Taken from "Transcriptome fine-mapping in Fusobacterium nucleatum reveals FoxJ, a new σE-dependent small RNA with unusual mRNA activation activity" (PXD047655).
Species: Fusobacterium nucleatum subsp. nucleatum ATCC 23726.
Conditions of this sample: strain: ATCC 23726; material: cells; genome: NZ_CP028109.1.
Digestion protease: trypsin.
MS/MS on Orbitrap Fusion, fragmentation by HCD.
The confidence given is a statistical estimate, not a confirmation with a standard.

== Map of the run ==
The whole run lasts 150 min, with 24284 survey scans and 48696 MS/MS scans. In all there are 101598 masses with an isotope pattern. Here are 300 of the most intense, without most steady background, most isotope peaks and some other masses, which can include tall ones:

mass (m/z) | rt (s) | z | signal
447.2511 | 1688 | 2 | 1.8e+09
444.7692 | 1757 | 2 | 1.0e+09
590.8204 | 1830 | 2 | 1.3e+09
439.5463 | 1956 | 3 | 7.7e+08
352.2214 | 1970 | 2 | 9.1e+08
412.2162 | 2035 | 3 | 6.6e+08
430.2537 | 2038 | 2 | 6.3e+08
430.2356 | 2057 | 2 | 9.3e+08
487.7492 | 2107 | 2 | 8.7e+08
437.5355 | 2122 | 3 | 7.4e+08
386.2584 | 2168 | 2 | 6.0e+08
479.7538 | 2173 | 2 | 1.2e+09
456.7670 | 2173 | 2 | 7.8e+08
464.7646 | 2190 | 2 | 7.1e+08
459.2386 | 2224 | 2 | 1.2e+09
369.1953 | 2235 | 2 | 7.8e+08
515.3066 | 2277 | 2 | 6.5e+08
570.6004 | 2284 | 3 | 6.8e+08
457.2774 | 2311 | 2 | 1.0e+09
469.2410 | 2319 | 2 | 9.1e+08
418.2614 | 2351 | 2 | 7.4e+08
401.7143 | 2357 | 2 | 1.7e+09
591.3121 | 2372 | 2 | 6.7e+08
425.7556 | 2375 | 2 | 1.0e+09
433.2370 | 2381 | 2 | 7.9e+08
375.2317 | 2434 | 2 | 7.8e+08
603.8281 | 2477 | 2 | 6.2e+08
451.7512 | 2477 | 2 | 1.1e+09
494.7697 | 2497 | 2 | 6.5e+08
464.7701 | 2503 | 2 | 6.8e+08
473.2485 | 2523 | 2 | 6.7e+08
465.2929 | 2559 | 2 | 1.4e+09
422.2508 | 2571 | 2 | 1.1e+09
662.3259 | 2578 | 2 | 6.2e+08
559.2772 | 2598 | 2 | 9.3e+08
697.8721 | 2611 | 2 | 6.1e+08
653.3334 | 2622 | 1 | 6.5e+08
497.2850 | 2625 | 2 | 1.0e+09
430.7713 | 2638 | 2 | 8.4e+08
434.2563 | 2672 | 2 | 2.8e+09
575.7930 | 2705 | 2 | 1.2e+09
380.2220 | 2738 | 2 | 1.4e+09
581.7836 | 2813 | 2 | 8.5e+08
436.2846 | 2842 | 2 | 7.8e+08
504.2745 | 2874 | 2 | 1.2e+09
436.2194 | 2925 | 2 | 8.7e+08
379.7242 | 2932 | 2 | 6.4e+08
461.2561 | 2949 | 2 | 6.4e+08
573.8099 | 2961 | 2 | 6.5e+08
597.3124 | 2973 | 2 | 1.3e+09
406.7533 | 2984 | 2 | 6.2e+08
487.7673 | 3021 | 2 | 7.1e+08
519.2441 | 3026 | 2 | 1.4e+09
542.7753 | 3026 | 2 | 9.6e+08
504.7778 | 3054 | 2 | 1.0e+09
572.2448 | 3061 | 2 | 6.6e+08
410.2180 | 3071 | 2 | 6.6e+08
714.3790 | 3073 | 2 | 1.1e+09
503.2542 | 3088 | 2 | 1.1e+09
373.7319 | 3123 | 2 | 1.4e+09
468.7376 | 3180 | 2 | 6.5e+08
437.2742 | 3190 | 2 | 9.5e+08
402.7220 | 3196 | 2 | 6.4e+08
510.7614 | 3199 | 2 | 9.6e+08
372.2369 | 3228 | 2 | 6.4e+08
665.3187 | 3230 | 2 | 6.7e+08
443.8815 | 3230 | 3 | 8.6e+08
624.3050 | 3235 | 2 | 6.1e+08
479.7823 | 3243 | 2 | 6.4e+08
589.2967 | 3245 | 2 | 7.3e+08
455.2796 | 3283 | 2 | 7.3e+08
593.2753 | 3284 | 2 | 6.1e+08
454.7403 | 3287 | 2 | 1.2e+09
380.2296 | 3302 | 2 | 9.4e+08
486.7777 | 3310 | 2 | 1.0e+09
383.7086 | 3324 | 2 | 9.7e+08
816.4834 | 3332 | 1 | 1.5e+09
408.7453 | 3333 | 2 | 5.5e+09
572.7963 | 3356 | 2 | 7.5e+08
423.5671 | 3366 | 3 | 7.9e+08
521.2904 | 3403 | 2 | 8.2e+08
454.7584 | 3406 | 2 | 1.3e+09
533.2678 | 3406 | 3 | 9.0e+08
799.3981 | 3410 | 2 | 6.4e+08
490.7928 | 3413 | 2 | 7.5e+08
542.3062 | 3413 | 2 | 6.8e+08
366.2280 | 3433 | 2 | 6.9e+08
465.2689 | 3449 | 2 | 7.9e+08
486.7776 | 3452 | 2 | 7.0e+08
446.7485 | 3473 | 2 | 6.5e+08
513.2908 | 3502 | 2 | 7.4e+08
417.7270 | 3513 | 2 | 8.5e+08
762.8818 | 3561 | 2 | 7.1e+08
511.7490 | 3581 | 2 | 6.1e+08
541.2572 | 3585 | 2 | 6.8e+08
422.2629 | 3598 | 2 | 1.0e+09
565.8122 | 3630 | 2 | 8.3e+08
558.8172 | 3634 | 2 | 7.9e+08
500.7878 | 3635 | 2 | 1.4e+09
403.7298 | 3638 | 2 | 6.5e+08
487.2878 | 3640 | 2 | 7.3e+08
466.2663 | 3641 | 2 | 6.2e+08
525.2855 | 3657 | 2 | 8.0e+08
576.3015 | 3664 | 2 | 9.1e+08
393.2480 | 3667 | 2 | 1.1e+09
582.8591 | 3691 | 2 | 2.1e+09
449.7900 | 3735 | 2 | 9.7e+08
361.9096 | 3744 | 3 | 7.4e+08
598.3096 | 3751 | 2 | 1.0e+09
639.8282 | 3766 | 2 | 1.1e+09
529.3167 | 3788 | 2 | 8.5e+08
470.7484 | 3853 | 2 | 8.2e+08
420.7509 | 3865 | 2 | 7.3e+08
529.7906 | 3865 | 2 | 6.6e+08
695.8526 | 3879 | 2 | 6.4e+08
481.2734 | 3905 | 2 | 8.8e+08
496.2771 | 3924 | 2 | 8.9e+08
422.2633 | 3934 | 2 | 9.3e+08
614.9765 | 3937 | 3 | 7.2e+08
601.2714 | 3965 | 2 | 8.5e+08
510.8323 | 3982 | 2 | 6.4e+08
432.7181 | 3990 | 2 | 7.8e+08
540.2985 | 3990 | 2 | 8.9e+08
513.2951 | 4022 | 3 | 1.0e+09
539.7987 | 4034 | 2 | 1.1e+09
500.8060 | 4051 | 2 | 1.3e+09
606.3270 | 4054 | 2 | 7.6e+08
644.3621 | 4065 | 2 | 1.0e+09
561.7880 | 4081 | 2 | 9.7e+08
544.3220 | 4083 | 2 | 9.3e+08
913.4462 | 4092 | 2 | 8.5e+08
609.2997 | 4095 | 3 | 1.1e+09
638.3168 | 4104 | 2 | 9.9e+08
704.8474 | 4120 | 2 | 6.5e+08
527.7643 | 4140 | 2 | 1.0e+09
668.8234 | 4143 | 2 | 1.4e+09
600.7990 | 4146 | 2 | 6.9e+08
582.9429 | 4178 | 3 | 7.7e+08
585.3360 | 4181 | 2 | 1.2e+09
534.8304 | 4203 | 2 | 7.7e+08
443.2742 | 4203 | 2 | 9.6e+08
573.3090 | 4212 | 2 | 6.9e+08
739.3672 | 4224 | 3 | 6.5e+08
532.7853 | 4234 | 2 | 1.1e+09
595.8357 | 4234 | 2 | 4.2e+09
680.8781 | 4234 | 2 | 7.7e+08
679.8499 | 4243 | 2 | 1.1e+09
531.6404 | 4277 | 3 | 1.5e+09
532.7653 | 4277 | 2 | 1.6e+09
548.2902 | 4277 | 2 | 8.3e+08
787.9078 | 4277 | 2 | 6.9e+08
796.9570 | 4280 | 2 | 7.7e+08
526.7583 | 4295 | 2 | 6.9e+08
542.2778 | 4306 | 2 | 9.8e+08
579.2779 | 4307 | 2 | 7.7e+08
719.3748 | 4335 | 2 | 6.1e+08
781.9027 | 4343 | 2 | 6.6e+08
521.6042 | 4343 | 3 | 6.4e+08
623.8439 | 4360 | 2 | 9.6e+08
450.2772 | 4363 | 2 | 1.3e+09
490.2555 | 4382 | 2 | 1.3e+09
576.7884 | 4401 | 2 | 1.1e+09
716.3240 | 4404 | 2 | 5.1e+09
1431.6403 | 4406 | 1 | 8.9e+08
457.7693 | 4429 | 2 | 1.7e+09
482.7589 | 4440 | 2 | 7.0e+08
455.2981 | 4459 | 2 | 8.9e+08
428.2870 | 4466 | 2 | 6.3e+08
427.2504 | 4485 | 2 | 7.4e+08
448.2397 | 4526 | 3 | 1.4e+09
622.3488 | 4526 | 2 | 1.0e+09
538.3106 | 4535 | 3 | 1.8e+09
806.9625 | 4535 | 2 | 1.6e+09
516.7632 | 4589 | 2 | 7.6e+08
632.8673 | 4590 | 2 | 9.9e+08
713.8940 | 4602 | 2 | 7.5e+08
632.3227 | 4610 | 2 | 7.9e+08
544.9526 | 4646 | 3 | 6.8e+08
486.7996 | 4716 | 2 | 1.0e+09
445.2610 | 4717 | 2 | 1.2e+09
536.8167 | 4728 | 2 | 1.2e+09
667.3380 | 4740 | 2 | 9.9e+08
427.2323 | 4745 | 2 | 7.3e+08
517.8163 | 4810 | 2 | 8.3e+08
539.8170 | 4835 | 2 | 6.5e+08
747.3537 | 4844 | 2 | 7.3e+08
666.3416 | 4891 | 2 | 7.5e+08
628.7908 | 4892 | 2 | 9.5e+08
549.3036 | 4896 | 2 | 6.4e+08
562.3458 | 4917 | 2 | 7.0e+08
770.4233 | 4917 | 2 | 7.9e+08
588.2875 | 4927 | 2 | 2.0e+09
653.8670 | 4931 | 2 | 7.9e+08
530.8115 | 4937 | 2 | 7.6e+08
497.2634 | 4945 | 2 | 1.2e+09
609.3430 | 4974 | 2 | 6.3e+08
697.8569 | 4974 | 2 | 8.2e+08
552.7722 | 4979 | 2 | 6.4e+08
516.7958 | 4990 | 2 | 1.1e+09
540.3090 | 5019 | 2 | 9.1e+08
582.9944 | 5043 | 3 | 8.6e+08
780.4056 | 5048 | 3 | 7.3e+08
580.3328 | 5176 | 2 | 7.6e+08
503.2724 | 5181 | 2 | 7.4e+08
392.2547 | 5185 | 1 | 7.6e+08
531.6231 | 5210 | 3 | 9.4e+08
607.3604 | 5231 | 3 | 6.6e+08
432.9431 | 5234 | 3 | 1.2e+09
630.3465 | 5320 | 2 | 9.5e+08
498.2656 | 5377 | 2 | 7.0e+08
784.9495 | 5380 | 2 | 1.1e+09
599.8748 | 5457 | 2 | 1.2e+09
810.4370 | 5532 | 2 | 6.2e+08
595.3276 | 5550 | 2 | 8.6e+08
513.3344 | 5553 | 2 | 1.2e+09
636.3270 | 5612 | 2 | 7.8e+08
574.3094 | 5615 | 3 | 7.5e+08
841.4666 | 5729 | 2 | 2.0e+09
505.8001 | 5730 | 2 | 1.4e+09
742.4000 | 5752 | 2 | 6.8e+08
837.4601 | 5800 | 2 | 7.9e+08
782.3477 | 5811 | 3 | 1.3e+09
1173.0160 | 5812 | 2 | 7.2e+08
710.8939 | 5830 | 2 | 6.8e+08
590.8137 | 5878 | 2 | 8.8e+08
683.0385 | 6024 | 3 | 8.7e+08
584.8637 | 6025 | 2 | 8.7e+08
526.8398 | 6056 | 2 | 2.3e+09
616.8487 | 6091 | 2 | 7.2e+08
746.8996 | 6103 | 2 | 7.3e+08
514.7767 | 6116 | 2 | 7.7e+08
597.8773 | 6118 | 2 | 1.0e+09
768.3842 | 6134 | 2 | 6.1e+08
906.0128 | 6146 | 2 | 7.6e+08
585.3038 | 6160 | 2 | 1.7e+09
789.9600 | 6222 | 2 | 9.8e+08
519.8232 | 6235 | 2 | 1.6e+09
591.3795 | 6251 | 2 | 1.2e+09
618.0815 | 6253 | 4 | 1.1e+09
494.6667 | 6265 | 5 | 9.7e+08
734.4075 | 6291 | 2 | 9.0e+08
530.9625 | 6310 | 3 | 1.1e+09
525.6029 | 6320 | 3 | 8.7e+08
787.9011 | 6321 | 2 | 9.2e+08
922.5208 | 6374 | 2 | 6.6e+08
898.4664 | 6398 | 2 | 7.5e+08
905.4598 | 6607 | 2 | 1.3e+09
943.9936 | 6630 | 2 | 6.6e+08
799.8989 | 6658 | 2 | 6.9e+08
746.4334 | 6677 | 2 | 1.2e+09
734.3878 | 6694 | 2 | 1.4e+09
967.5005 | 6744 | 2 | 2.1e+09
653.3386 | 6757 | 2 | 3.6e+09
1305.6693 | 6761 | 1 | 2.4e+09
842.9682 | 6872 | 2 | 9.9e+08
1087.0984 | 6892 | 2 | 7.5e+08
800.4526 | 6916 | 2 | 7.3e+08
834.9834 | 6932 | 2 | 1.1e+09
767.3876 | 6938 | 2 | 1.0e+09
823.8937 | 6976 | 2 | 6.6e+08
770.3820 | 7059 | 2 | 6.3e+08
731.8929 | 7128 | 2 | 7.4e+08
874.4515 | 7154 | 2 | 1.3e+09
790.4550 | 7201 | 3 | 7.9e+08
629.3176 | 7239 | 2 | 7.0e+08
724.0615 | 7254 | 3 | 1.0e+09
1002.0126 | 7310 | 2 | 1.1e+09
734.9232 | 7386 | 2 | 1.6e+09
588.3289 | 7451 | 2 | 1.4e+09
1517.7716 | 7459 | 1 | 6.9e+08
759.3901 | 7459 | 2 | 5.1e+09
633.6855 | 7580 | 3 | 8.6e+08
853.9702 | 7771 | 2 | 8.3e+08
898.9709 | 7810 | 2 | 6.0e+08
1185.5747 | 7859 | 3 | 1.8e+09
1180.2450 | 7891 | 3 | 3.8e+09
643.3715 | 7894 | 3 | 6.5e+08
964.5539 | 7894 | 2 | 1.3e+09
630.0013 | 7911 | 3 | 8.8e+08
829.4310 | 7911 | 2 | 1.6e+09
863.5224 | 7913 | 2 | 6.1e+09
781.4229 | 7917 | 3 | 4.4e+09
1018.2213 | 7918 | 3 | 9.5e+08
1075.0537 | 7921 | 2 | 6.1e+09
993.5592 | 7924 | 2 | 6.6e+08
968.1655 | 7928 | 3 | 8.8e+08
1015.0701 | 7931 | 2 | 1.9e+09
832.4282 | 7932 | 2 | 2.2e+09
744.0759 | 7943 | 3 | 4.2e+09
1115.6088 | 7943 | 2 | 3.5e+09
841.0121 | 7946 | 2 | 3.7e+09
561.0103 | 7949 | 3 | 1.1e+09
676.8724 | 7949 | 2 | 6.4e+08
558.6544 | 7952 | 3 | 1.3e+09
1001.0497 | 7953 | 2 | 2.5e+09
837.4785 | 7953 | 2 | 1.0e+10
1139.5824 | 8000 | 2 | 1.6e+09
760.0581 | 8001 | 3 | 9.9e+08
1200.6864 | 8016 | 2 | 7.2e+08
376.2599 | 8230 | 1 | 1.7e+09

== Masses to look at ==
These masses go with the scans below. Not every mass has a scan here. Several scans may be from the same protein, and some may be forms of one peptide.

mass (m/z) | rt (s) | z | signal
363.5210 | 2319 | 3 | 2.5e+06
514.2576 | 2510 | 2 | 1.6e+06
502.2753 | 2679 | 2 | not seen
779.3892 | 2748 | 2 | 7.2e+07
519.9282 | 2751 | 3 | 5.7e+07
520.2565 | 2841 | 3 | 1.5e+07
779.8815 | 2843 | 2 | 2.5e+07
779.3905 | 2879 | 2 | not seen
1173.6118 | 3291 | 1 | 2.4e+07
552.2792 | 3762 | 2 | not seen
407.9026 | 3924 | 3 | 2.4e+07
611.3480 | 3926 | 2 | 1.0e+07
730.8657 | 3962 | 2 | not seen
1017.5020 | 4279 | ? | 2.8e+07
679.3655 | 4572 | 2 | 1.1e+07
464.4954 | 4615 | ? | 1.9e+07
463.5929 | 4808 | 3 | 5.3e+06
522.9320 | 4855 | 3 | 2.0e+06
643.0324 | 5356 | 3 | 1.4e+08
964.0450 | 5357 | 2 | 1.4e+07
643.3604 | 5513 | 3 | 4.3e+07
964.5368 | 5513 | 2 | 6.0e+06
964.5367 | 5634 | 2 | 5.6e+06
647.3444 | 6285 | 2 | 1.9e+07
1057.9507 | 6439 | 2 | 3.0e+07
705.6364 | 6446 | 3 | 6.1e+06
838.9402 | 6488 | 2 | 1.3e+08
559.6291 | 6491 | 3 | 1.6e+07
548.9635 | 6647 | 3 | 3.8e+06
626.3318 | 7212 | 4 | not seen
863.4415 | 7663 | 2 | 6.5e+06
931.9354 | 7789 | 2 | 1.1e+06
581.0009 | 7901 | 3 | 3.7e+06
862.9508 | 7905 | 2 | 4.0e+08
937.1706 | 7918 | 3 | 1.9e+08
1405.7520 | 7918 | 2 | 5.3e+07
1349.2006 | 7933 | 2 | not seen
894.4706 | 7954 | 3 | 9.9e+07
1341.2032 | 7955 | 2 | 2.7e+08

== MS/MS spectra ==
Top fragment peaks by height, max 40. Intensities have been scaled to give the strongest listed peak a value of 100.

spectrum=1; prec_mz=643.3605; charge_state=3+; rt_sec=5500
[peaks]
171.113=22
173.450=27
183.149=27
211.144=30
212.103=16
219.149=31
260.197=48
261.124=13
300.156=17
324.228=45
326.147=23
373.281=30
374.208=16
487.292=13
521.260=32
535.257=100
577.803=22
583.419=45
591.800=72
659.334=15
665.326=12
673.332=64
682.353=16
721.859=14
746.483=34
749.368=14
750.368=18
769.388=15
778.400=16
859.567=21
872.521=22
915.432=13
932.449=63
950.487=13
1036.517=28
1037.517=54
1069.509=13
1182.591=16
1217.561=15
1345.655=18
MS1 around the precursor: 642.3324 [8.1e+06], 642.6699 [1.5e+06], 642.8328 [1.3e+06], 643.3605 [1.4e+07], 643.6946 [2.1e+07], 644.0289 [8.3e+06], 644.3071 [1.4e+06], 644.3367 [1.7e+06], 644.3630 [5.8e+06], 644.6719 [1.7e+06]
Explained peaks:
260.20,y2
373.28,y3
583.42,y5
746.48,y6
859.57,y7
682.35,b6
769.39,b7
932.45,b8
1069.51,b9
535.26,b9(2+)
1182.59,b10
591.80,b10(2+)
1345.66,b11
673.33,b11(2+)
721.86,b12(2+)
778.40,b13(2+)
665.33,b6-17
183.15,PI-28 internal
211.14,PI internal
212.10,PN internal
261.12,YP internal
324.23,PIL internal
326.15,PNN internal
374.21,LYP internal
487.29,LYPI internal
Putative peptide: KPNNLN[+0.9840]SYHLYPILLK - 35%; KPNN[+0.9840]LNSYHLYPILLK - 30%; KPN[+0.9840]NLNSYHLYPILLK - 30%

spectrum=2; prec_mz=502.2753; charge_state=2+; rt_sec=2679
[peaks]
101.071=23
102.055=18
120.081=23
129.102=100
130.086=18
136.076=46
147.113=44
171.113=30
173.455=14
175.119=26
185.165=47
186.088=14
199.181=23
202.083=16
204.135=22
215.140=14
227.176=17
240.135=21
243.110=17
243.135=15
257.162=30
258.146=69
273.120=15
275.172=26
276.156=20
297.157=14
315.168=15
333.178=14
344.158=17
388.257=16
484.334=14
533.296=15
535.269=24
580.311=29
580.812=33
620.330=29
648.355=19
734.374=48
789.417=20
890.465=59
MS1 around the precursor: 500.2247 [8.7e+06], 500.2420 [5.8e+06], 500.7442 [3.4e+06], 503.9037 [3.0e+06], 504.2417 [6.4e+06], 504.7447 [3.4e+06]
Explained peaks:
147.11,y1
276.16,y2
533.30,y5
620.33,y6
734.37,y7
890.47,y9
171.11,b2
129.10,y1-18
130.09,y1-17
258.15,y2-18
102.06,Imm-E
Putative peptide: IGVNSGSIEK - 99%

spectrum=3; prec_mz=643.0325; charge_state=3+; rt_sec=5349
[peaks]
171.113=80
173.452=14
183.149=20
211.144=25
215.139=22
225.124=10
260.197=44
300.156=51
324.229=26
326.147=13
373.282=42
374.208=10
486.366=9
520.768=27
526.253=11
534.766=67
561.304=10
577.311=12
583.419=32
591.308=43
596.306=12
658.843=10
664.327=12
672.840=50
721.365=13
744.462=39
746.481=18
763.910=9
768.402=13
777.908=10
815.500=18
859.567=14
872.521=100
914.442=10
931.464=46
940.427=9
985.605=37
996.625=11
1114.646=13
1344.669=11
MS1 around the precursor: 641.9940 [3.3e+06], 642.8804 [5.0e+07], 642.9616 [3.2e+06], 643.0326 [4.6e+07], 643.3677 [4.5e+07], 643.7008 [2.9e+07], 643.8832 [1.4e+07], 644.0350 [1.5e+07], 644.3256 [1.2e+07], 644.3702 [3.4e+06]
Explained peaks:
260.20,y2
373.28,y3
486.37,y4
583.42,y5
746.48,y6
859.57,y7
996.63,y8
768.40,b7
931.46,b8
534.77,b9(2+)
591.31,b10(2+)
1344.67,b11
672.84,b11(2+)
721.37,b12(2+)
777.91,b13(2+)
914.44,b8-17
526.25,b9-17(2+)
664.33,b11-17(2+)
183.15,PI-28 internal
211.14,PI internal
324.23,PIL internal
326.15,PNN internal
374.21,LYP internal
Putative peptide: KPNNLNSYHLYPILLK - 99%

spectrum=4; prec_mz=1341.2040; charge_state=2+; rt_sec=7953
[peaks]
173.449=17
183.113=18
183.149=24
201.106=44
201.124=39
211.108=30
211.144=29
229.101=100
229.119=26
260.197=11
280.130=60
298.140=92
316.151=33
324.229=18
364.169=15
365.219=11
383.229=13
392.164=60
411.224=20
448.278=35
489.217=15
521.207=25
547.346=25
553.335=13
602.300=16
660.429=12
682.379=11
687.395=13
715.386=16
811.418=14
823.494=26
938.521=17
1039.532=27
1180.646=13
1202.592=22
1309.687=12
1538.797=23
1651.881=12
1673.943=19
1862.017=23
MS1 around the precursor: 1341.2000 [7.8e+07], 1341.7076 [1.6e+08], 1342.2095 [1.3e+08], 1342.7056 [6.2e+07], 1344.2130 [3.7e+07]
Explained peaks:
260.20,y2
448.28,y4
547.35,y5
660.43,y6
823.49,y7
938.52,y8
1180.65,y10
1309.69,y11
1538.80,y13
1651.88,y14
1862.02,y16
229.12,b2
316.15,b3
211.11,b2-18
298.14,b3-18
411.22,b4-18
201.12,a2
183.15,IP-28 internal
201.11,PM-28 internal
211.14,IP internal
229.10,PM internal
324.23,PIL internal
392.16,PMY internal
489.22,PMYP internal
553.34,PILTQ internal
602.30,PMYPI internal
682.38,PILTQE internal
715.39,PMYPIL internal
Putative peptide: EVSIPMYPILTQEELDYIVSTIK - 99%

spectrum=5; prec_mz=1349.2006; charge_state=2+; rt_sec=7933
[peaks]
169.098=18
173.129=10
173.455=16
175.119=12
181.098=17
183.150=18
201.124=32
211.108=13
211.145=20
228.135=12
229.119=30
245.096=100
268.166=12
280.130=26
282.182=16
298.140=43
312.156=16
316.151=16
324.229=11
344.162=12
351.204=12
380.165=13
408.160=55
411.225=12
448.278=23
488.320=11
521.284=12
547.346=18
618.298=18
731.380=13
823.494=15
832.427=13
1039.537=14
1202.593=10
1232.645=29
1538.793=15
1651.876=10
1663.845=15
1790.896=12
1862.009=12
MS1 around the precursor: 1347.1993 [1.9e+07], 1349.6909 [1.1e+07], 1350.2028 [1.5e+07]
Compared with scan 4, the neutral mass is about 15.99 Da heavier. The peaks in common include that scan's b2, b3, y4, y5, y7, y13, y14 and y16.
Explained peaks:
448.28,y4
547.35,y5
823.49,y7
1538.79,y13
1651.88,y14
1862.01,y16
229.12,b2
316.15,b3
211.11,b2-18
298.14,b3-18
411.23,b4-18
201.12,a2
324.23,PIL internal
408.16,PM[+15.9949]Y internal
618.30,PM[+15.9949]YPI internal
731.38,PM[+15.9949]YPIL internal
Putative peptide: EVSIPM[+15.9949]YPILTQEELDYIVSTIK - 90%

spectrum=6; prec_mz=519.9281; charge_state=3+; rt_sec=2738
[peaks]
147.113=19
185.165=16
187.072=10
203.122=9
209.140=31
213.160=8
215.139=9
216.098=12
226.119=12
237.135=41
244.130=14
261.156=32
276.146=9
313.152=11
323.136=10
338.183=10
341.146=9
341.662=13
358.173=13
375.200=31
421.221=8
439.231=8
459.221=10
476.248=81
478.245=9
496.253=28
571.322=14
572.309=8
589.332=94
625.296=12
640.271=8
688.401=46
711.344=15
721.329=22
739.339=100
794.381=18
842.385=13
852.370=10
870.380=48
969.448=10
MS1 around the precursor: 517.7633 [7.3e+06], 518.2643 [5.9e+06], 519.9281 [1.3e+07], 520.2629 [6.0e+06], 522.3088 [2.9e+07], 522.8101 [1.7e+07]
Explained peaks:
147.11,y1
261.16,y2
375.20,y3
476.25,y4
589.33,y5
688.40,y6
237.14,b2
338.18,b3
439.23,b4
496.25,b5
625.30,b6
313.15,b6(2+)
341.66,b7(2+)
739.34,b8
870.38,b9
969.45,b10
244.13,y2-17
358.17,y3-17
459.22,y4-17
571.32,y5-18
572.31,y5-17
421.22,b4-18
478.25,b5-18
721.33,b8-18
852.37,b9-18
209.14,a2
711.34,a8
842.39,a9
185.17,VL-28 internal
187.07,GE internal
213.16,VL internal
215.14,LT internal
216.10,TN internal
Putative peptide: HVTTGEGGMVLTNNK - 99%

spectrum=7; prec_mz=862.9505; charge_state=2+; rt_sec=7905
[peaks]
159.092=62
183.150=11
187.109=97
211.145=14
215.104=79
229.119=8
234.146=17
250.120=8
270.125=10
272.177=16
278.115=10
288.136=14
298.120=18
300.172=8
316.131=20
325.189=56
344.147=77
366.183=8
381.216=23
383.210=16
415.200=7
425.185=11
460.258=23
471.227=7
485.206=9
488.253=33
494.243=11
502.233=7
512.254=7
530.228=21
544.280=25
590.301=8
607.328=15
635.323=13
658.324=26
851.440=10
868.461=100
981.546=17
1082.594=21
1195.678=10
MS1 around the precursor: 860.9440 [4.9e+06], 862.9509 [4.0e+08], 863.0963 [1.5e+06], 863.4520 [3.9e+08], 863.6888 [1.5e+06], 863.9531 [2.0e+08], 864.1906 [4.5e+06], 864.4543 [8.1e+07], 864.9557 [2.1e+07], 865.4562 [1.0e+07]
Explained peaks:
234.15,y2
381.22,y3
544.28,y4
658.32,y5
868.46,y7
981.55,y8
1082.59,y9
1195.68,y10
215.10,b2
344.15,b3
530.23,b4
851.44,y7-17
187.11,a2
502.23,a4
183.15,LP-28 internal
211.15,LP internal
229.12,VE internal
250.12,NY-28 internal
272.18,WL-28 internal
278.12,NY internal
288.14,EW-28 internal
298.12,EW-18 internal
300.17,WL internal
316.13,EW internal
325.19,PLN internal
415.20,VEW internal
425.19,NYF internal
488.25,PLNY internal
635.32,PLNYF internal
159.09,Imm-W
Putative peptide: DVEWLTLPLNYFSK - 99%

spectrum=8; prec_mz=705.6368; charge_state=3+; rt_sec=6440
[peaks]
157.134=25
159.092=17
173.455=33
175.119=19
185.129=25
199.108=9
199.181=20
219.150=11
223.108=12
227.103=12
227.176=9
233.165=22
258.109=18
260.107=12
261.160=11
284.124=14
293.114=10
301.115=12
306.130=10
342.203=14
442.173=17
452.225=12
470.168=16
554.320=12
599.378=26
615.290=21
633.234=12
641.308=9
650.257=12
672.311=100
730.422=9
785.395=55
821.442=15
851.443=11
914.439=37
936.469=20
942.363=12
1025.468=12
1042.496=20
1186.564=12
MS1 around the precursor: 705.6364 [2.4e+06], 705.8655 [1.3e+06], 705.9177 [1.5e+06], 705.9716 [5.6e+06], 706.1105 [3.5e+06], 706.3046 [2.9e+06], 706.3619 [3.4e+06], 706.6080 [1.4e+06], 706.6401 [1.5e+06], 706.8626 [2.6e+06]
Explained peaks:
175.12,y1
452.23,y3
615.29,y4
672.31,y5
785.40,y6
914.44,y7
1042.50,y8
301.12,b3
650.26,b5
942.36,b7
1025.47,y8-17
470.17,b4-17
633.23,b5-17
258.11,QE internal
260.11,MQ internal
293.11,YE internal
159.09,Imm-W
Putative peptide: QGDWYYEMQELGYNYR - 99%

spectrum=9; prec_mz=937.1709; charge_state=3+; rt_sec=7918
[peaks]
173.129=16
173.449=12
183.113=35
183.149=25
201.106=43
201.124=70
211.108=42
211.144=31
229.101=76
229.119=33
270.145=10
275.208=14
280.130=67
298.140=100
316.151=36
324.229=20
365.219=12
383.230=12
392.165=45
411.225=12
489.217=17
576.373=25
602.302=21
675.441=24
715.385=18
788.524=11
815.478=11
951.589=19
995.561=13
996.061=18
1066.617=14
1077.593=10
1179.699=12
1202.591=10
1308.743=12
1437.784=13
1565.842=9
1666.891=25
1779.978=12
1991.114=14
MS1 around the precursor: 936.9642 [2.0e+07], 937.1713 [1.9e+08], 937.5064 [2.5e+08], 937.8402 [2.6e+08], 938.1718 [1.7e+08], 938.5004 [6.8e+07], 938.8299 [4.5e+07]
Relative to scan 4, the neutral mass is about 128.10 Da heavier. Recurring here: scan 4's b2 and b3. Shifted by that mass: that scan's y4 to 576.37 (y5 here), y5 to 675.44 (y6 here), y6 to 788.52 (y7 here), y7 to 951.59 (y8 here), y8 to 1066.62 (y9 here).
Explained peaks:
275.21,y2
576.37,y5
675.44,y6
788.52,y7
951.59,y8
1066.62,y9
1179.70,y10
1308.74,y11
1437.78,y12
1565.84,y13
1666.89,y14
1779.98,y15
995.56,y17(2+)
229.12,b2
316.15,b3
211.11,b2-18
298.14,b3-18
411.23,b4-18
201.12,a2
183.15,IP-28 internal
201.11,PM-28 internal
211.14,IP internal
229.10,PM internal
324.23,PIL internal
392.17,PMY internal
489.22,PMYP internal
602.30,PMYPI internal
715.39,PMYPIL internal
996.06,y17(2+) M+1
Putative peptide: EVSIPMYPILTQEELDYIVSTIKK - 99%

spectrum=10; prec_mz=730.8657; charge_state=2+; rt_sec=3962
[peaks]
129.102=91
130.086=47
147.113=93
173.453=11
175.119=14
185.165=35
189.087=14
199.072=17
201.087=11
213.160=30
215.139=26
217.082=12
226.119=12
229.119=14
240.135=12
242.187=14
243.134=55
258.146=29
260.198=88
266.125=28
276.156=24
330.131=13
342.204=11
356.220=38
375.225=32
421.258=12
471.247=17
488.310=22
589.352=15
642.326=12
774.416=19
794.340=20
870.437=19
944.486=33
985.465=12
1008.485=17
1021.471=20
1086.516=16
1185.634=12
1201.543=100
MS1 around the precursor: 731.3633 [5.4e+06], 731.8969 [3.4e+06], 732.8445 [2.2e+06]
Explained peaks:
147.11,y1
260.20,y2
375.23,y3
488.31,y4
217.08,b2
1086.52,b9
1201.54,b10
129.10,y1-18
130.09,y1-17
242.19,y2-18
199.07,b2-18
189.09,a2
342.20,LDI internal
471.25,ELDI internal
Putative peptide: DTDEVQRELDIK - 90%

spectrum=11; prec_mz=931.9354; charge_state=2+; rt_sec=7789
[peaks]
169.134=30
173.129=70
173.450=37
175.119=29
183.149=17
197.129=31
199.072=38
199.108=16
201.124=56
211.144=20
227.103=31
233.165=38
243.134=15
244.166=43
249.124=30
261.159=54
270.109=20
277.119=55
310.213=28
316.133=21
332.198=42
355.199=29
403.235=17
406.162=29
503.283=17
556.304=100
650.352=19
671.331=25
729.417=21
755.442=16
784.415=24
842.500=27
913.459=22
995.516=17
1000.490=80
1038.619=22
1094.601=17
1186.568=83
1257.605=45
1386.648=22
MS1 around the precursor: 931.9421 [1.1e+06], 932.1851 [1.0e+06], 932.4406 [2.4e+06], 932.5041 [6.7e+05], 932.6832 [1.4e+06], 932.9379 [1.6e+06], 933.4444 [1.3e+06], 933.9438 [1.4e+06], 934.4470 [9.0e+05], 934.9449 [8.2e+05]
Explained peaks:
175.12,y1
556.30,y4
671.33,y5
784.42,y6
913.46,y7
1000.49,y8
1186.57,y9
1257.61,y10
1386.65,y11
201.12,b2
173.13,a2
243.13,EI internal
249.12,FE-28 internal
277.12,FE internal
406.16,FEE internal
Putative peptide: TVFEEAWSEIDHIMR - 90%

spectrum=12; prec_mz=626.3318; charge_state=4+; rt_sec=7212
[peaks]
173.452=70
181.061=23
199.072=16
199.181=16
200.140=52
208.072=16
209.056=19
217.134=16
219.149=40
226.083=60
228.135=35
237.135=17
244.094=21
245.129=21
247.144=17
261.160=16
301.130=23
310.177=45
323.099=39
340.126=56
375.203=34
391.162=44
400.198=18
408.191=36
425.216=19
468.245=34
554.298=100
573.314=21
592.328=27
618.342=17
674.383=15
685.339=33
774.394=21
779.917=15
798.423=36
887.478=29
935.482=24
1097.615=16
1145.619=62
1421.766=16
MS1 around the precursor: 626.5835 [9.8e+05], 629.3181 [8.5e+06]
Explained peaks:
310.18,y2
554.30,y4
685.34,y5
798.42,y6
935.48,y7
468.25,y7(2+)
1145.62,y9
573.31,y9(2+)
1421.77,y11
779.92,y12(2+)
244.09,b2
226.08,b2-18
340.13,b3-18
200.14,NI-28 internal
217.13,PF-28 internal
219.15,FV-28 internal
228.14,NI internal
237.14,VH internal
245.13,PF internal
247.14,FV internal
261.16,IF internal
301.13,HY internal
375.20,NIF internal
400.20,VHY internal
408.19,PFY internal
592.33,PLHLM internal
Putative peptide: ENNIFVQVHYIPLHLMPFYK - 90%

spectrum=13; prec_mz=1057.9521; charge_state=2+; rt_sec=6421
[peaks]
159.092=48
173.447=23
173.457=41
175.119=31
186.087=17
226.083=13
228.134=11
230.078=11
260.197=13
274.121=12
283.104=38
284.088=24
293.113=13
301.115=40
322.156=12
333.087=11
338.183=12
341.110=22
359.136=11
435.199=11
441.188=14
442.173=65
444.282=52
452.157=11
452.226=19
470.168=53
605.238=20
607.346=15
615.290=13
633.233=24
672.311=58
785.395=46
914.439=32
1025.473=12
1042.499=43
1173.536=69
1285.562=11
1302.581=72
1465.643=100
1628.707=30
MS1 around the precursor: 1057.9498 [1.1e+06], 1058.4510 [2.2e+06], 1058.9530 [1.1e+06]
The same neutral mass as scan 8, at another charge and at about the same time. The peaks in common include that scan's b3, y1, y3, y4, y5, y6, y7 and y8.
Explained peaks:
175.12,y1
338.18,y2
452.23,y3
615.29,y4
672.31,y5
785.40,y6
914.44,y7
1042.50,y8
1173.54,y9
1302.58,y10
1465.64,y11
1628.71,y12
186.09,b2
301.12,b3
435.20,y3-17
1025.47,y8-17
1285.56,y10-17
283.10,b3-18
284.09,b3-17
470.17,b4-17
633.23,b5-17
293.11,YE internal
359.14,GDW internal
159.09,Imm-W
Putative peptide: QGDWYYEMQELGYNYR - 99%

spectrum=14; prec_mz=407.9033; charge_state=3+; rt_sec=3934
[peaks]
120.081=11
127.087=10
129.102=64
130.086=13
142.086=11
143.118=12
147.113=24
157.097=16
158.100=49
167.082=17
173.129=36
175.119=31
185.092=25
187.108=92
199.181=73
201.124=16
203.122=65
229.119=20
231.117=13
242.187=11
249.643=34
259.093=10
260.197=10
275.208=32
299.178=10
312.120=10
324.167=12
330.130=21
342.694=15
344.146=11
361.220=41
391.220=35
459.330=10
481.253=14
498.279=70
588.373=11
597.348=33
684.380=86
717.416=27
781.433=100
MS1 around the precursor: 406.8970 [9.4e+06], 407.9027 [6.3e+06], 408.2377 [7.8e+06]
Explained peaks:
175.12,y1
361.22,y3
498.28,y4
249.64,y4(2+)
597.35,y5
299.18,y5(2+)
684.38,y6
342.69,y6(2+)
781.43,y7
391.22,y7(2+)
481.25,y4-17
199.18,a2
157.10,PS-28 internal
167.08,PS-18 internal
185.09,PS internal
187.11,SV internal
201.12,ID-28 internal
229.12,ID internal
324.17,SVH internal
Putative peptide: LIDVPSVHSVR - 99%

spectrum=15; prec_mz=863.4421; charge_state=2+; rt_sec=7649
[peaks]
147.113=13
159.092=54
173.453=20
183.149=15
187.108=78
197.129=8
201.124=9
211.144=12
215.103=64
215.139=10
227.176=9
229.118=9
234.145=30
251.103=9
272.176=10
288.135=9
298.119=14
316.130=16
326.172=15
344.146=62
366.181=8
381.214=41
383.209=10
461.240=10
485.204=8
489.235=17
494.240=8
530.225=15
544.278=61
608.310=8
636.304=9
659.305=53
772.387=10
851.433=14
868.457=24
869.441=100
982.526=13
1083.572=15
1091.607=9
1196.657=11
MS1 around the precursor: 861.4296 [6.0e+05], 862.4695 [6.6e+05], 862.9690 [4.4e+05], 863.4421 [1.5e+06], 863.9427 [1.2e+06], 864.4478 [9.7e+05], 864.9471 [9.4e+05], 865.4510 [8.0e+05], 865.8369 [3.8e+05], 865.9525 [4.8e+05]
Compared with scan 7, the neutral mass is about 0.98 Da heavier. Shared peaks include scan 7's b2, b3, b4, y2, y3 and y4. Shifted by that mass: scan 7's y5 to 659.31, y7 to 869.44, y8 to 982.53, y9 to 1083.57, y10 to 1196.66.
Explained peaks:
147.11,y1
234.15,y2
381.21,y3
544.28,y4
659.31,y5
772.39,y6
869.44,y7
982.53,y8
1083.57,y9
1196.66,y10
215.10,b2
344.15,b3
530.23,b4
851.43,y7-18
187.11,a2
183.15,LP-28 internal
197.13,LT-18 internal
201.12,VE-28 internal
211.14,LP internal
215.14,LT internal
229.12,VE internal
288.14,EW-28 internal
298.12,EW-18 internal
316.13,EW internal
326.17,PLN[+0.9840] internal
489.24,PLN[+0.9840]Y internal
636.30,PLN[+0.9840]YF internal
159.09,Imm-W
Putative peptide: DVEWLTLPLN[+0.9840]YFSK - 99%

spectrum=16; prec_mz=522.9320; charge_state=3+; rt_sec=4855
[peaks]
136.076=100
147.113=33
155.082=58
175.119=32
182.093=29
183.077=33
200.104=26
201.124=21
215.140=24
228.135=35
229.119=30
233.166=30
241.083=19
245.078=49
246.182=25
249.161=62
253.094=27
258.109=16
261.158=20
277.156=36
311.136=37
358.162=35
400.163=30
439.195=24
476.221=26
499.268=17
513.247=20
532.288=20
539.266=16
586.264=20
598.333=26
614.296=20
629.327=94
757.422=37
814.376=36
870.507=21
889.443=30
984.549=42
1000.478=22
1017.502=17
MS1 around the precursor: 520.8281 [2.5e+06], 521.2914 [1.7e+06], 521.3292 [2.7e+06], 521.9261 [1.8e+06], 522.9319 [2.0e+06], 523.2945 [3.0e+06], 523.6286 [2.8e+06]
Explained peaks:
147.11,y1
532.29,y4
889.44,y7
1017.50,y8
277.16,b2
1000.48,y8-17
249.16,a2
136.08,Imm-Y
Putative peptide: IYSSVQDLEHTFK - 90%
Likely co-fragmented peptide: IDEIINIKPEIDR, 3+, precursor 523.30. Ions: y1 175.12, b2 229.12, b3 358.16, y5 629.33, y6 757.42, y7 870.51, y8 984.55

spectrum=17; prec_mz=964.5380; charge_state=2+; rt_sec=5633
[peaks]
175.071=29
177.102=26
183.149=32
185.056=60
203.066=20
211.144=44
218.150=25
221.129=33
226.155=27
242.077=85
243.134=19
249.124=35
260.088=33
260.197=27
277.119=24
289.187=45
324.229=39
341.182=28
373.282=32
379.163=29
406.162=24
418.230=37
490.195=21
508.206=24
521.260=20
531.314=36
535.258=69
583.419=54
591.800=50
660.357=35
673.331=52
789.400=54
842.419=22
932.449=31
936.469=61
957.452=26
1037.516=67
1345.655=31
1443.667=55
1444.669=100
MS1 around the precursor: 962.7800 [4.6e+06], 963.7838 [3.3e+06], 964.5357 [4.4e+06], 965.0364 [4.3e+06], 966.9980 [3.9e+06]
Relative to scan 3, the neutral mass is about 0.99 Da heavier. Shared peaks include that scan's y2, y3 and y5. Moved by the same mass, divided by the ion's charge: scan 3's b8 to 932.45, b9(2+) to 535.26, b10(2+) to 591.80, b11 to 1345.66, b11(2+) to 673.33.
Explained peaks:
260.20,y2
373.28,y3
583.42,y5
226.16,b2
341.18,b3
932.45,b8
535.26,b9(2+)
591.80,b10(2+)
1345.66,b11
673.33,b11(2+)
324.23,PIL internal
Putative peptide: KPN[+0.9840]NLNSYHLYPILLK - 70%; PKN[+0.9840]NLNSYHLYPILLK - 15%; KPNN[+0.9840]LNSYHLYPILLK - 5%; KPNNLN[+0.9840]SYHLYPILLK - 5%

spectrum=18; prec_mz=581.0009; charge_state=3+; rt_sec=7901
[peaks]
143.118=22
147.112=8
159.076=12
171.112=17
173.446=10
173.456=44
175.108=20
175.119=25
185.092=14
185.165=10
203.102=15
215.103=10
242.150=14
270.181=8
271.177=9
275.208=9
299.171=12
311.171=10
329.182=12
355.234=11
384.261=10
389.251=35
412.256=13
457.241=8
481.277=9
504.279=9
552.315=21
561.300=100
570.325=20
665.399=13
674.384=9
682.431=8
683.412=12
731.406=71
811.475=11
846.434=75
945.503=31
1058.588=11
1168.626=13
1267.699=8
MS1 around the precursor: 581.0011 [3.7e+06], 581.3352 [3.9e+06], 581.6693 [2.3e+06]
Explained peaks:
175.12,y1
389.25,y3
504.28,y4
561.30,y5
674.38,y6
731.41,y7
846.43,y8
945.50,y9
1058.59,y10
159.08,b2
329.18,b4
570.33,b7
683.41,b8
271.18,y2-17
311.17,b4-18
481.28,b6-18
552.32,b7-18
665.40,b8-18
143.12,IG-28 internal
171.11,IG internal
215.10,VD internal
242.15,AIG internal
299.17,GIGA internal
355.23,AIGI internal
Putative peptide: SAIGIGALLVDGIGDTLR - 99%

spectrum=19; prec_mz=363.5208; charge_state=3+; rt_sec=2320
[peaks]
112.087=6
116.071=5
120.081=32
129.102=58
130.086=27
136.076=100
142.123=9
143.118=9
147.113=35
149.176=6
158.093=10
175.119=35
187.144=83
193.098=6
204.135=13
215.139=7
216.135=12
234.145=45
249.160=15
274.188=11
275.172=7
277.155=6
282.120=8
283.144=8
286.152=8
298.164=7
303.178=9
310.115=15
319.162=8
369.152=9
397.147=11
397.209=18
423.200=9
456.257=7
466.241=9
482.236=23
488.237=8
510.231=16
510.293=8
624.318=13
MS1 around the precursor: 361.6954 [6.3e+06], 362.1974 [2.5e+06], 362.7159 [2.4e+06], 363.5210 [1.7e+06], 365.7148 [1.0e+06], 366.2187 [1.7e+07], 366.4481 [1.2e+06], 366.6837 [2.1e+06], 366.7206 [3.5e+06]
Explained peaks:
175.12,y1
303.18,y2
466.24,y3
488.24,y7(2+)
423.20,b3
510.23,b4
158.09,y1-17
286.15,y2-17
482.24,a4
397.15,DH[+57.0215]S internal
112.09,Imm-R-17
136.08,Imm-Y
Putative peptide: LDH[+57.0215]SLYQR - 70%

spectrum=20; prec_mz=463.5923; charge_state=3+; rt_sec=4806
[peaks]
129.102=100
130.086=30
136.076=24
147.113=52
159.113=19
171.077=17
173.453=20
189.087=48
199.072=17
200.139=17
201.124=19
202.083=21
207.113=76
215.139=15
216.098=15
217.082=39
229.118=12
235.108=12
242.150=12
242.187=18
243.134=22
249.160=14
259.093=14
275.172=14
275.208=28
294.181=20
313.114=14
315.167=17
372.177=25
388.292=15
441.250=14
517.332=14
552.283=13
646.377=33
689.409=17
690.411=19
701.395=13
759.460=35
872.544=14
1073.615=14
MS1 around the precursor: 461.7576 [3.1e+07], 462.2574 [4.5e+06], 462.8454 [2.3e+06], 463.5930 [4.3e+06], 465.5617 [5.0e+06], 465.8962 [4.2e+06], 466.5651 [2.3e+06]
Explained peaks:
147.11,y1
275.21,y2
388.29,y3
517.33,y4
646.38,y5
759.46,y6
872.54,y7
1073.62,y9
129.10,y1-18
130.09,y1-17
159.11,a2
315.17,SNL internal
372.18,LEE internal
Putative peptide: VSESNLLEELKK - 75%; VSENSLLEELKK - 20%

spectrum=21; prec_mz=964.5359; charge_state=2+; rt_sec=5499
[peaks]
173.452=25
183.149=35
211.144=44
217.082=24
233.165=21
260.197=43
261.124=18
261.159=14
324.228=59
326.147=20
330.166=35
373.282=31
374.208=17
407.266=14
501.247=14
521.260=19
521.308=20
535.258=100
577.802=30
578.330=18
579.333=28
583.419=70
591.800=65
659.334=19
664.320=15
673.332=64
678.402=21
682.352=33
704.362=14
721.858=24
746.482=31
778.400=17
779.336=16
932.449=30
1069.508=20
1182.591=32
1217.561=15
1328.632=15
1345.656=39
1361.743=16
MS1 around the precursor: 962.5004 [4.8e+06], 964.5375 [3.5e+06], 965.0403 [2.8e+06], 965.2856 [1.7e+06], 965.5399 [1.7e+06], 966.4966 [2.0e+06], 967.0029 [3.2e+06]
Relative to scan 3, the neutral mass is about 0.98 Da heavier. Recurring here: scan 3's y2, y3, y5 and y6. Moved by the same mass, divided by the ion's charge: scan 3's b8 to 932.45, b9(2+) to 535.26, b10(2+) to 591.80, b11 to 1345.66, b11(2+) to 673.33.
Explained peaks:
260.20,y2
373.28,y3
583.42,y5
746.48,y6
1361.74,y11
682.35,b6
932.45,b8
1069.51,b9
535.26,b9(2+)
1182.59,b10
591.80,b10(2+)
1345.66,b11
673.33,b11(2+)
721.86,b12(2+)
778.40,b13(2+)
1328.63,b11-17
664.32,b11-18(2+)
183.15,PI-28 internal
211.14,PI internal
261.12,YP internal
324.23,PIL internal
326.15,PNN internal
374.21,LYP internal
501.25,SYHL internal
Putative peptide: KPNNLN[+0.9840]SYHLYPILLK - 95%

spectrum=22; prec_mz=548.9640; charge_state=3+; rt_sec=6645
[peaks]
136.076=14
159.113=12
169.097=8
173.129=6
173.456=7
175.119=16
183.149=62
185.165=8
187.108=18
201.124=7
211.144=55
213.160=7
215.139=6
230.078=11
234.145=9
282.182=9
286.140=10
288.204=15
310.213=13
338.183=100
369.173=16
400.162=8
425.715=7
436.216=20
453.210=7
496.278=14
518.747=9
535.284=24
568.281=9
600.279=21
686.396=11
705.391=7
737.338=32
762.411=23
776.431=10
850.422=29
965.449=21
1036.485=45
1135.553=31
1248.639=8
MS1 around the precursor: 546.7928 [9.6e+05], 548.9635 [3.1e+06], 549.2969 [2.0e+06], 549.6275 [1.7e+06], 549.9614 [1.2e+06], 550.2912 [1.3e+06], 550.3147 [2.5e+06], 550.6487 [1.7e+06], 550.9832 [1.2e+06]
Explained peaks:
175.12,y1
338.18,y2
453.21,y3
600.28,y4
737.34,y5
369.17,y5(2+)
850.42,y6
425.72,y6(2+)
965.45,y7
1036.49,y8
518.75,y8(2+)
1135.55,y9
568.28,y9(2+)
1248.64,y10
187.11,b2
169.10,b2-18
282.18,b3-18
159.11,a2
173.13,SL-28 internal
183.15,LP-28 internal
185.17,LV-28 internal
201.12,SL internal
211.14,LP internal
213.16,LV internal
286.14,VAD internal
310.21,PLV internal
400.16,HFD internal
496.28,PLVAD internal
136.08,Imm-Y
Putative peptide: VSLPLVADIHFDYR - 99%

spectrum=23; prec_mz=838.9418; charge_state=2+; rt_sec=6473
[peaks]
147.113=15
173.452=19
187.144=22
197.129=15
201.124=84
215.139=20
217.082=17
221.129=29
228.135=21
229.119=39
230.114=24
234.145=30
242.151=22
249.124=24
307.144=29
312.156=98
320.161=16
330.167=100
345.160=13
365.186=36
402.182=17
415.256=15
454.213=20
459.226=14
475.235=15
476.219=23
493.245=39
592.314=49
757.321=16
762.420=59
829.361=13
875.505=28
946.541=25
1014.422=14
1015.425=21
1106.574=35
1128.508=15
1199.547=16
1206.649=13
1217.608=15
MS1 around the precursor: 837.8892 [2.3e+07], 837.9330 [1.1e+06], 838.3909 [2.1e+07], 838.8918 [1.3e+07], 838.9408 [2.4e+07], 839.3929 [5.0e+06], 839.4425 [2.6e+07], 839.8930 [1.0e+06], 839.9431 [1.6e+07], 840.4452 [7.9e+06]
Explained peaks:
147.11,y1
234.15,y2
365.19,y3
493.25,y4
592.31,y5
762.42,y7
875.51,y8
946.54,y9
1106.57,y10
215.14,b2
330.17,b3
475.24,y4-18
476.22,y4-17
1217.61,y11-17
197.13,b2-18
312.16,b3-18
187.14,a2
201.12,DL-28 internal
217.08,TD internal
228.14,VQ internal
229.12,DL internal
242.15,LQ internal
345.16,C[+57.0215]AL internal
402.18,LQC[+57.0215] internal
Putative peptide: ITDLQC[+57.0215]ALGIVQMSK - 99%

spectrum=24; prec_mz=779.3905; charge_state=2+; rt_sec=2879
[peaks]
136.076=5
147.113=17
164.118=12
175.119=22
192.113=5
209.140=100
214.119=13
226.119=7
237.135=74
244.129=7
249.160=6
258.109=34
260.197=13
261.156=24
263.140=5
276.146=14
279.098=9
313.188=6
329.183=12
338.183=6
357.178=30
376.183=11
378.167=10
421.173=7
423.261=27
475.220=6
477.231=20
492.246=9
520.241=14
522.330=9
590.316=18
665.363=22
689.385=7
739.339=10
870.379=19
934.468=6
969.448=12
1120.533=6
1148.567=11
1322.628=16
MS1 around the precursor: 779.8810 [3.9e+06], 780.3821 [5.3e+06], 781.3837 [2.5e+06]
Same neutral mass as scan 6, at another charge, but 2 min later. Shared peaks include scan 6's b2, b3, b8, b9, b10, y1 and y2.
Explained peaks:
147.11,y1
261.16,y2
237.14,b2
338.18,b3
739.34,b8
870.38,b9
969.45,b10
244.13,y2-17
209.14,a2
329.18,LTN internal
Putative peptide: HVTTGEGGMVLTNNK - 99%

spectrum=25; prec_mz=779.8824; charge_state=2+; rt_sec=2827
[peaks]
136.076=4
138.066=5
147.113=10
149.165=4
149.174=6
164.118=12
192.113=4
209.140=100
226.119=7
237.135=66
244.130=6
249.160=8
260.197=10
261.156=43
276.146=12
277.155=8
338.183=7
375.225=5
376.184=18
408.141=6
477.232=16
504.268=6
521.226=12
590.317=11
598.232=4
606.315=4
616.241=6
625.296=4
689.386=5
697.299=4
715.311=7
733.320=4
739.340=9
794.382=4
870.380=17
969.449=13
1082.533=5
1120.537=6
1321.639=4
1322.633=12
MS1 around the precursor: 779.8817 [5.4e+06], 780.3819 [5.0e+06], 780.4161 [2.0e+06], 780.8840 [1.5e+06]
Relative to scan 24, this peptide measures about 0.98 Da heavier. Shared peaks include that scan's b2, b3, b8, b9, b10, y1 and y2.
Explained peaks:
147.11,y1
261.16,y2
376.18,y3
477.23,y4
590.32,y5
689.39,y6
1120.54,y11
1322.63,y13
237.14,b2
338.18,b3
625.30,b6
739.34,b8
870.38,b9
969.45,b10
1082.53,b11
244.13,y2-17
209.14,a2
Putative peptide: HVTTGEGGMVLTN[+0.9840]NK - 98%

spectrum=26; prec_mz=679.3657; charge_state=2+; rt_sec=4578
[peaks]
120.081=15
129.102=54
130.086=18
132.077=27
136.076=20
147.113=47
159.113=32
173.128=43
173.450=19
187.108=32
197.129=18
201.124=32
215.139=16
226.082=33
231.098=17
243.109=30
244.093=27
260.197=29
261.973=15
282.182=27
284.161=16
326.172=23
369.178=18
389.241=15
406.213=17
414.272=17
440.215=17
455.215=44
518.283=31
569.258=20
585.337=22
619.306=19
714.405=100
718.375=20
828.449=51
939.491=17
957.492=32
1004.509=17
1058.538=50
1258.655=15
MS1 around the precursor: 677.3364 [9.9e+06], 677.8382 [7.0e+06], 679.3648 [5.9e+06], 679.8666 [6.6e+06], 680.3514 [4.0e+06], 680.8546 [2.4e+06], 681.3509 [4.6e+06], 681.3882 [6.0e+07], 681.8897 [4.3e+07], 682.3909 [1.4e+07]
Explained peaks:
147.11,y1
260.20,y2
389.24,y3
518.28,y4
714.41,y6
828.45,y7
957.49,y8
1058.54,y9
1258.66,y11
187.11,b2
129.10,y1-18
130.09,y1-17
406.21,y7-17(2+)
282.18,b3-18
159.11,a2
173.13,SL-28 internal
197.13,PV internal
201.12,SL internal
215.14,LT internal
226.08,EN-18 internal
231.10,TE internal
244.09,EN internal
326.17,PVE internal
440.22,ENPV internal
455.22,PVEE internal
Putative peptide: VSLTENPVEEIK - 99%

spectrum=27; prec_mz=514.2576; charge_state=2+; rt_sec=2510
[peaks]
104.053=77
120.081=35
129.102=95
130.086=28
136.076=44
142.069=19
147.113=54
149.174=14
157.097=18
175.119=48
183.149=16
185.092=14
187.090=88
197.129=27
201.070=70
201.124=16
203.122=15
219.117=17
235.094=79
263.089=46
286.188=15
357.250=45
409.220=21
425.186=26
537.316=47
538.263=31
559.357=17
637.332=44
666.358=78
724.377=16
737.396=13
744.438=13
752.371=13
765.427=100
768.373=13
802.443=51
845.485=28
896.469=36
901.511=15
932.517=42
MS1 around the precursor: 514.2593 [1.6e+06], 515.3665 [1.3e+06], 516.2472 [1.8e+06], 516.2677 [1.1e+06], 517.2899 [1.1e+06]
Explained peaks:
147.11,y1
537.32,y4
666.36,y5
765.43,y6
896.47,y7
263.09,b2
129.10,y1-18
130.09,y1-17
286.19,y2-17
235.09,a2
104.05,Imm-M
136.08,Imm-Y
Putative peptide: MMVEAYRK - 99%

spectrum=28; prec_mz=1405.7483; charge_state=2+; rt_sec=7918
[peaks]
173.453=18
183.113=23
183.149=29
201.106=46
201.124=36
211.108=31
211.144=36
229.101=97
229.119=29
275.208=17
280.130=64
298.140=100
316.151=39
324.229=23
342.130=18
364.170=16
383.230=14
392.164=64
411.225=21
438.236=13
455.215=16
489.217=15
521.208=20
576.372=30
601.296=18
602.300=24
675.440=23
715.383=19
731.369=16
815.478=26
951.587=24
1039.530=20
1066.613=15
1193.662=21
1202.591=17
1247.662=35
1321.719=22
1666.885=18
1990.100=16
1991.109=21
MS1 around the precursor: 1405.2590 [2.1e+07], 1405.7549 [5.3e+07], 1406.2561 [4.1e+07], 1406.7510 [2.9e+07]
Explained peaks:
275.21,y2
576.37,y5
675.44,y6
951.59,y8
1066.61,y9
1666.89,y14
1990.10,y17
229.12,b2
316.15,b3
211.11,b2-18
298.14,b3-18
411.23,b4-18
201.12,a2
324.23,PIL internal
392.16,PMY internal
489.22,PMYP internal
602.30,PMYPI internal
715.38,PMYPIL internal
1991.11,y17 M+1
Putative peptide: EVSIPMYPILTQEELDYIVSTIKK via the M+1 peak - 90%

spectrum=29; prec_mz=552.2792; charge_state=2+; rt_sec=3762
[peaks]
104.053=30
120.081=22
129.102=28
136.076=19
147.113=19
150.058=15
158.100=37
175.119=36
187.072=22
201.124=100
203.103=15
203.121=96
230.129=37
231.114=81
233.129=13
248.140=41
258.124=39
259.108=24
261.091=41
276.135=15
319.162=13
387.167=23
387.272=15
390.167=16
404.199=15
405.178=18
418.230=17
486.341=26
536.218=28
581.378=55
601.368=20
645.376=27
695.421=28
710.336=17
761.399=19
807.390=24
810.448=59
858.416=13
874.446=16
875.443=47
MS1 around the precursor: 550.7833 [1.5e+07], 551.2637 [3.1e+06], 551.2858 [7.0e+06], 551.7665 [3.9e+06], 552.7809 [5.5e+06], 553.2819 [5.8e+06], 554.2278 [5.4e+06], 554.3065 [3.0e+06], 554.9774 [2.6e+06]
Explained peaks:
175.12,y1
387.27,y3
486.34,y4
601.37,y5
761.40,y6
875.44,y7
858.42,y7-17
201.12,a2
Putative peptide: DINC[+57.0215]DVIVR - 99%

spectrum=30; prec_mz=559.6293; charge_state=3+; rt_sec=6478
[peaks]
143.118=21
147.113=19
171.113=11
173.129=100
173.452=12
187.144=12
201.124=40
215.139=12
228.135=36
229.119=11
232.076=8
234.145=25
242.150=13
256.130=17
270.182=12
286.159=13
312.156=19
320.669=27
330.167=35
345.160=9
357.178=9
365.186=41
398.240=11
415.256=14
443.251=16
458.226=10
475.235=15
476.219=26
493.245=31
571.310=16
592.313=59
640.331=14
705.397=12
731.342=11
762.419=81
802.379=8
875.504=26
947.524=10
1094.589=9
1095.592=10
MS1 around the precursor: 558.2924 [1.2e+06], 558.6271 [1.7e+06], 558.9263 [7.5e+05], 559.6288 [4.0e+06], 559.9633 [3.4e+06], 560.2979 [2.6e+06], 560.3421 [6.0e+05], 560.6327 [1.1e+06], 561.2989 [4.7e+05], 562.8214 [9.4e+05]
Same neutral mass as scan 23, at another charge and at about the same time. Recurring here: that scan's b3, y1, y2, y3, y4, y5, y7 and y8.
Explained peaks:
147.11,y1
234.15,y2
365.19,y3
493.25,y4
592.31,y5
705.40,y6
762.42,y7
875.50,y8
215.14,b2
330.17,b3
443.25,b4
571.31,b5
731.34,b6
802.38,b7
475.24,y4-18
476.22,y4-17
312.16,b3-18
187.14,a2
415.26,a4
143.12,LG-28 internal
171.11,LG internal
201.12,DL-28 internal
228.14,VQ internal
229.12,DL internal
232.08,C[+57.0215]A internal
242.15,LQ internal
270.18,GIV internal
345.16,C[+57.0215]AL internal
357.18,DLQ internal
398.24,GIVQ internal
458.23,TDLQ internal
Putative peptide: ITDLQC[+57.0215]ALGIVQMSK - 99%

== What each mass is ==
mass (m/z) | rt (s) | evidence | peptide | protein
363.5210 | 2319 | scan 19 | LDH[+57.0215]SLYQR (uncertain) | pseC, if the peptide is right
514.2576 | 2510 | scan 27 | MMVEAYRK | ispG
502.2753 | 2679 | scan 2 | IGVNSGSIEK | ispG
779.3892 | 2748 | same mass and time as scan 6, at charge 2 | HVTTGEGGMVLTNNK | pseC
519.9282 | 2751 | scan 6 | HVTTGEGGMVLTNNK | pseC
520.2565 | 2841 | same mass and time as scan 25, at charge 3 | HVTTGEGGMVLTN[+0.9840]NK | pseC
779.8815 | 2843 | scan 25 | HVTTGEGGMVLTN[+0.9840]NK | pseC
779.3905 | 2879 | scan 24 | HVTTGEGGMVLTNNK | pseC
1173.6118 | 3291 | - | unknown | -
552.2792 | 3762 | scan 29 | DINC[+57.0215]DVIVR | RelA/SpoT domain protein (D5REG6)
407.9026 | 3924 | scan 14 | LIDVPSVHSVR | RelA/SpoT domain protein (D5REG6)
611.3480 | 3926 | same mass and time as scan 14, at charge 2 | LIDVPSVHSVR | RelA/SpoT domain protein (D5REG6)
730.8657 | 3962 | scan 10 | DTDEVQRELDIK | RelA/SpoT domain protein (D5REG6)
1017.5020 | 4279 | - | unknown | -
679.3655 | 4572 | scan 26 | VSLTENPVEEIK | ispG
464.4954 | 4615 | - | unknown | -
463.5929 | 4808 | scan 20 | VSESNLLEELKK (uncertain) | ispG, if the peptide is right
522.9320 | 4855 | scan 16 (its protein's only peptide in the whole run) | IYSSVQDLEHTFK | Uncharacterized protein (D5RCQ6) (rests on one peptide)
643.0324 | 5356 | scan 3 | KPNNLNSYHLYPILLK | pseC
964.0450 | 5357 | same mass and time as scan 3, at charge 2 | KPNNLNSYHLYPILLK | pseC
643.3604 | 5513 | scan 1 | KPNNLN[+0.9840]SYHLYPILLK (site uncertain) | pseC
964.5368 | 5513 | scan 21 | KPNNLN[+0.9840]SYHLYPILLK | pseC
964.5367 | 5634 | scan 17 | KPN[+0.9840]NLNSYHLYPILLK (site uncertain) | pseC
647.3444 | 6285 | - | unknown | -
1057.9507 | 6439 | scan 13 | QGDWYYEMQELGYNYR | pseC
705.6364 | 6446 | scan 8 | QGDWYYEMQELGYNYR | pseC
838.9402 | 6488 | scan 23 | ITDLQC[+57.0215]ALGIVQMSK | pseC
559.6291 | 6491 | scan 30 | ITDLQC[+57.0215]ALGIVQMSK | pseC
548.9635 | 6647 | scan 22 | VSLPLVADIHFDYR | ispG
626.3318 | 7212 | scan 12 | ENNIFVQVHYIPLHLMPFYK | pseC
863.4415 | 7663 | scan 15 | DVEWLTLPLN[+0.9840]YFSK | pseC
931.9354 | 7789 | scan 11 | TVFEEAWSEIDHIMR | RelA/SpoT domain protein (D5REG6)
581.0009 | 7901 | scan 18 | SAIGIGALLVDGIGDTLR | ispG
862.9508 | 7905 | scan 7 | DVEWLTLPLNYFSK | pseC
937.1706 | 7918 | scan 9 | EVSIPMYPILTQEELDYIVSTIKK | pseC
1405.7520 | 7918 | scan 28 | EVSIPMYPILTQEELDYIVSTIKK via the M+1 peak | pseC
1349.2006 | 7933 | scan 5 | EVSIPM[+15.9949]YPILTQEELDYIVSTIK | pseC
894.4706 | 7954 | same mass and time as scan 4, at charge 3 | EVSIPMYPILTQEELDYIVSTIK | pseC
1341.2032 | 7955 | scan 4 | EVSIPMYPILTQEELDYIVSTIK | pseC

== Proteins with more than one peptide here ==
- Scans 1, 3, 4, 5, 6, 7, 8, 9, 12, 13, 15, 17, 21, 23, 24, 25, 28 and 30: 8 peptides of UDP-4-keto-6-deoxy-N-acetylglucosamine 4-aminotransferase (pseC, D5RFF7). These scans cover residues 185-199, 224-254, 275-288, 302-317, 331-350 and 370-393 of its 400 residues. Scan 19 may belong here too.
- Scans 2, 18, 22, 26 and 27: 5 peptides of 4-hydroxy-3-methylbut-2-en-1-yl diphosphate synthase (flavodoxin) (ispG, Q8RG40). These scans cover residues 72-85, 127-136, 180-187 and 213-242 of its 354 residues. Scan 20 may belong here too.
- Scans 10, 11, 14 and 29: 4 peptides of RelA/SpoT domain protein (HMPREF0397_1601, D5REG6). These scans cover residues 55-65, 152-160, 189-203 and 246-257 of its 259 residues.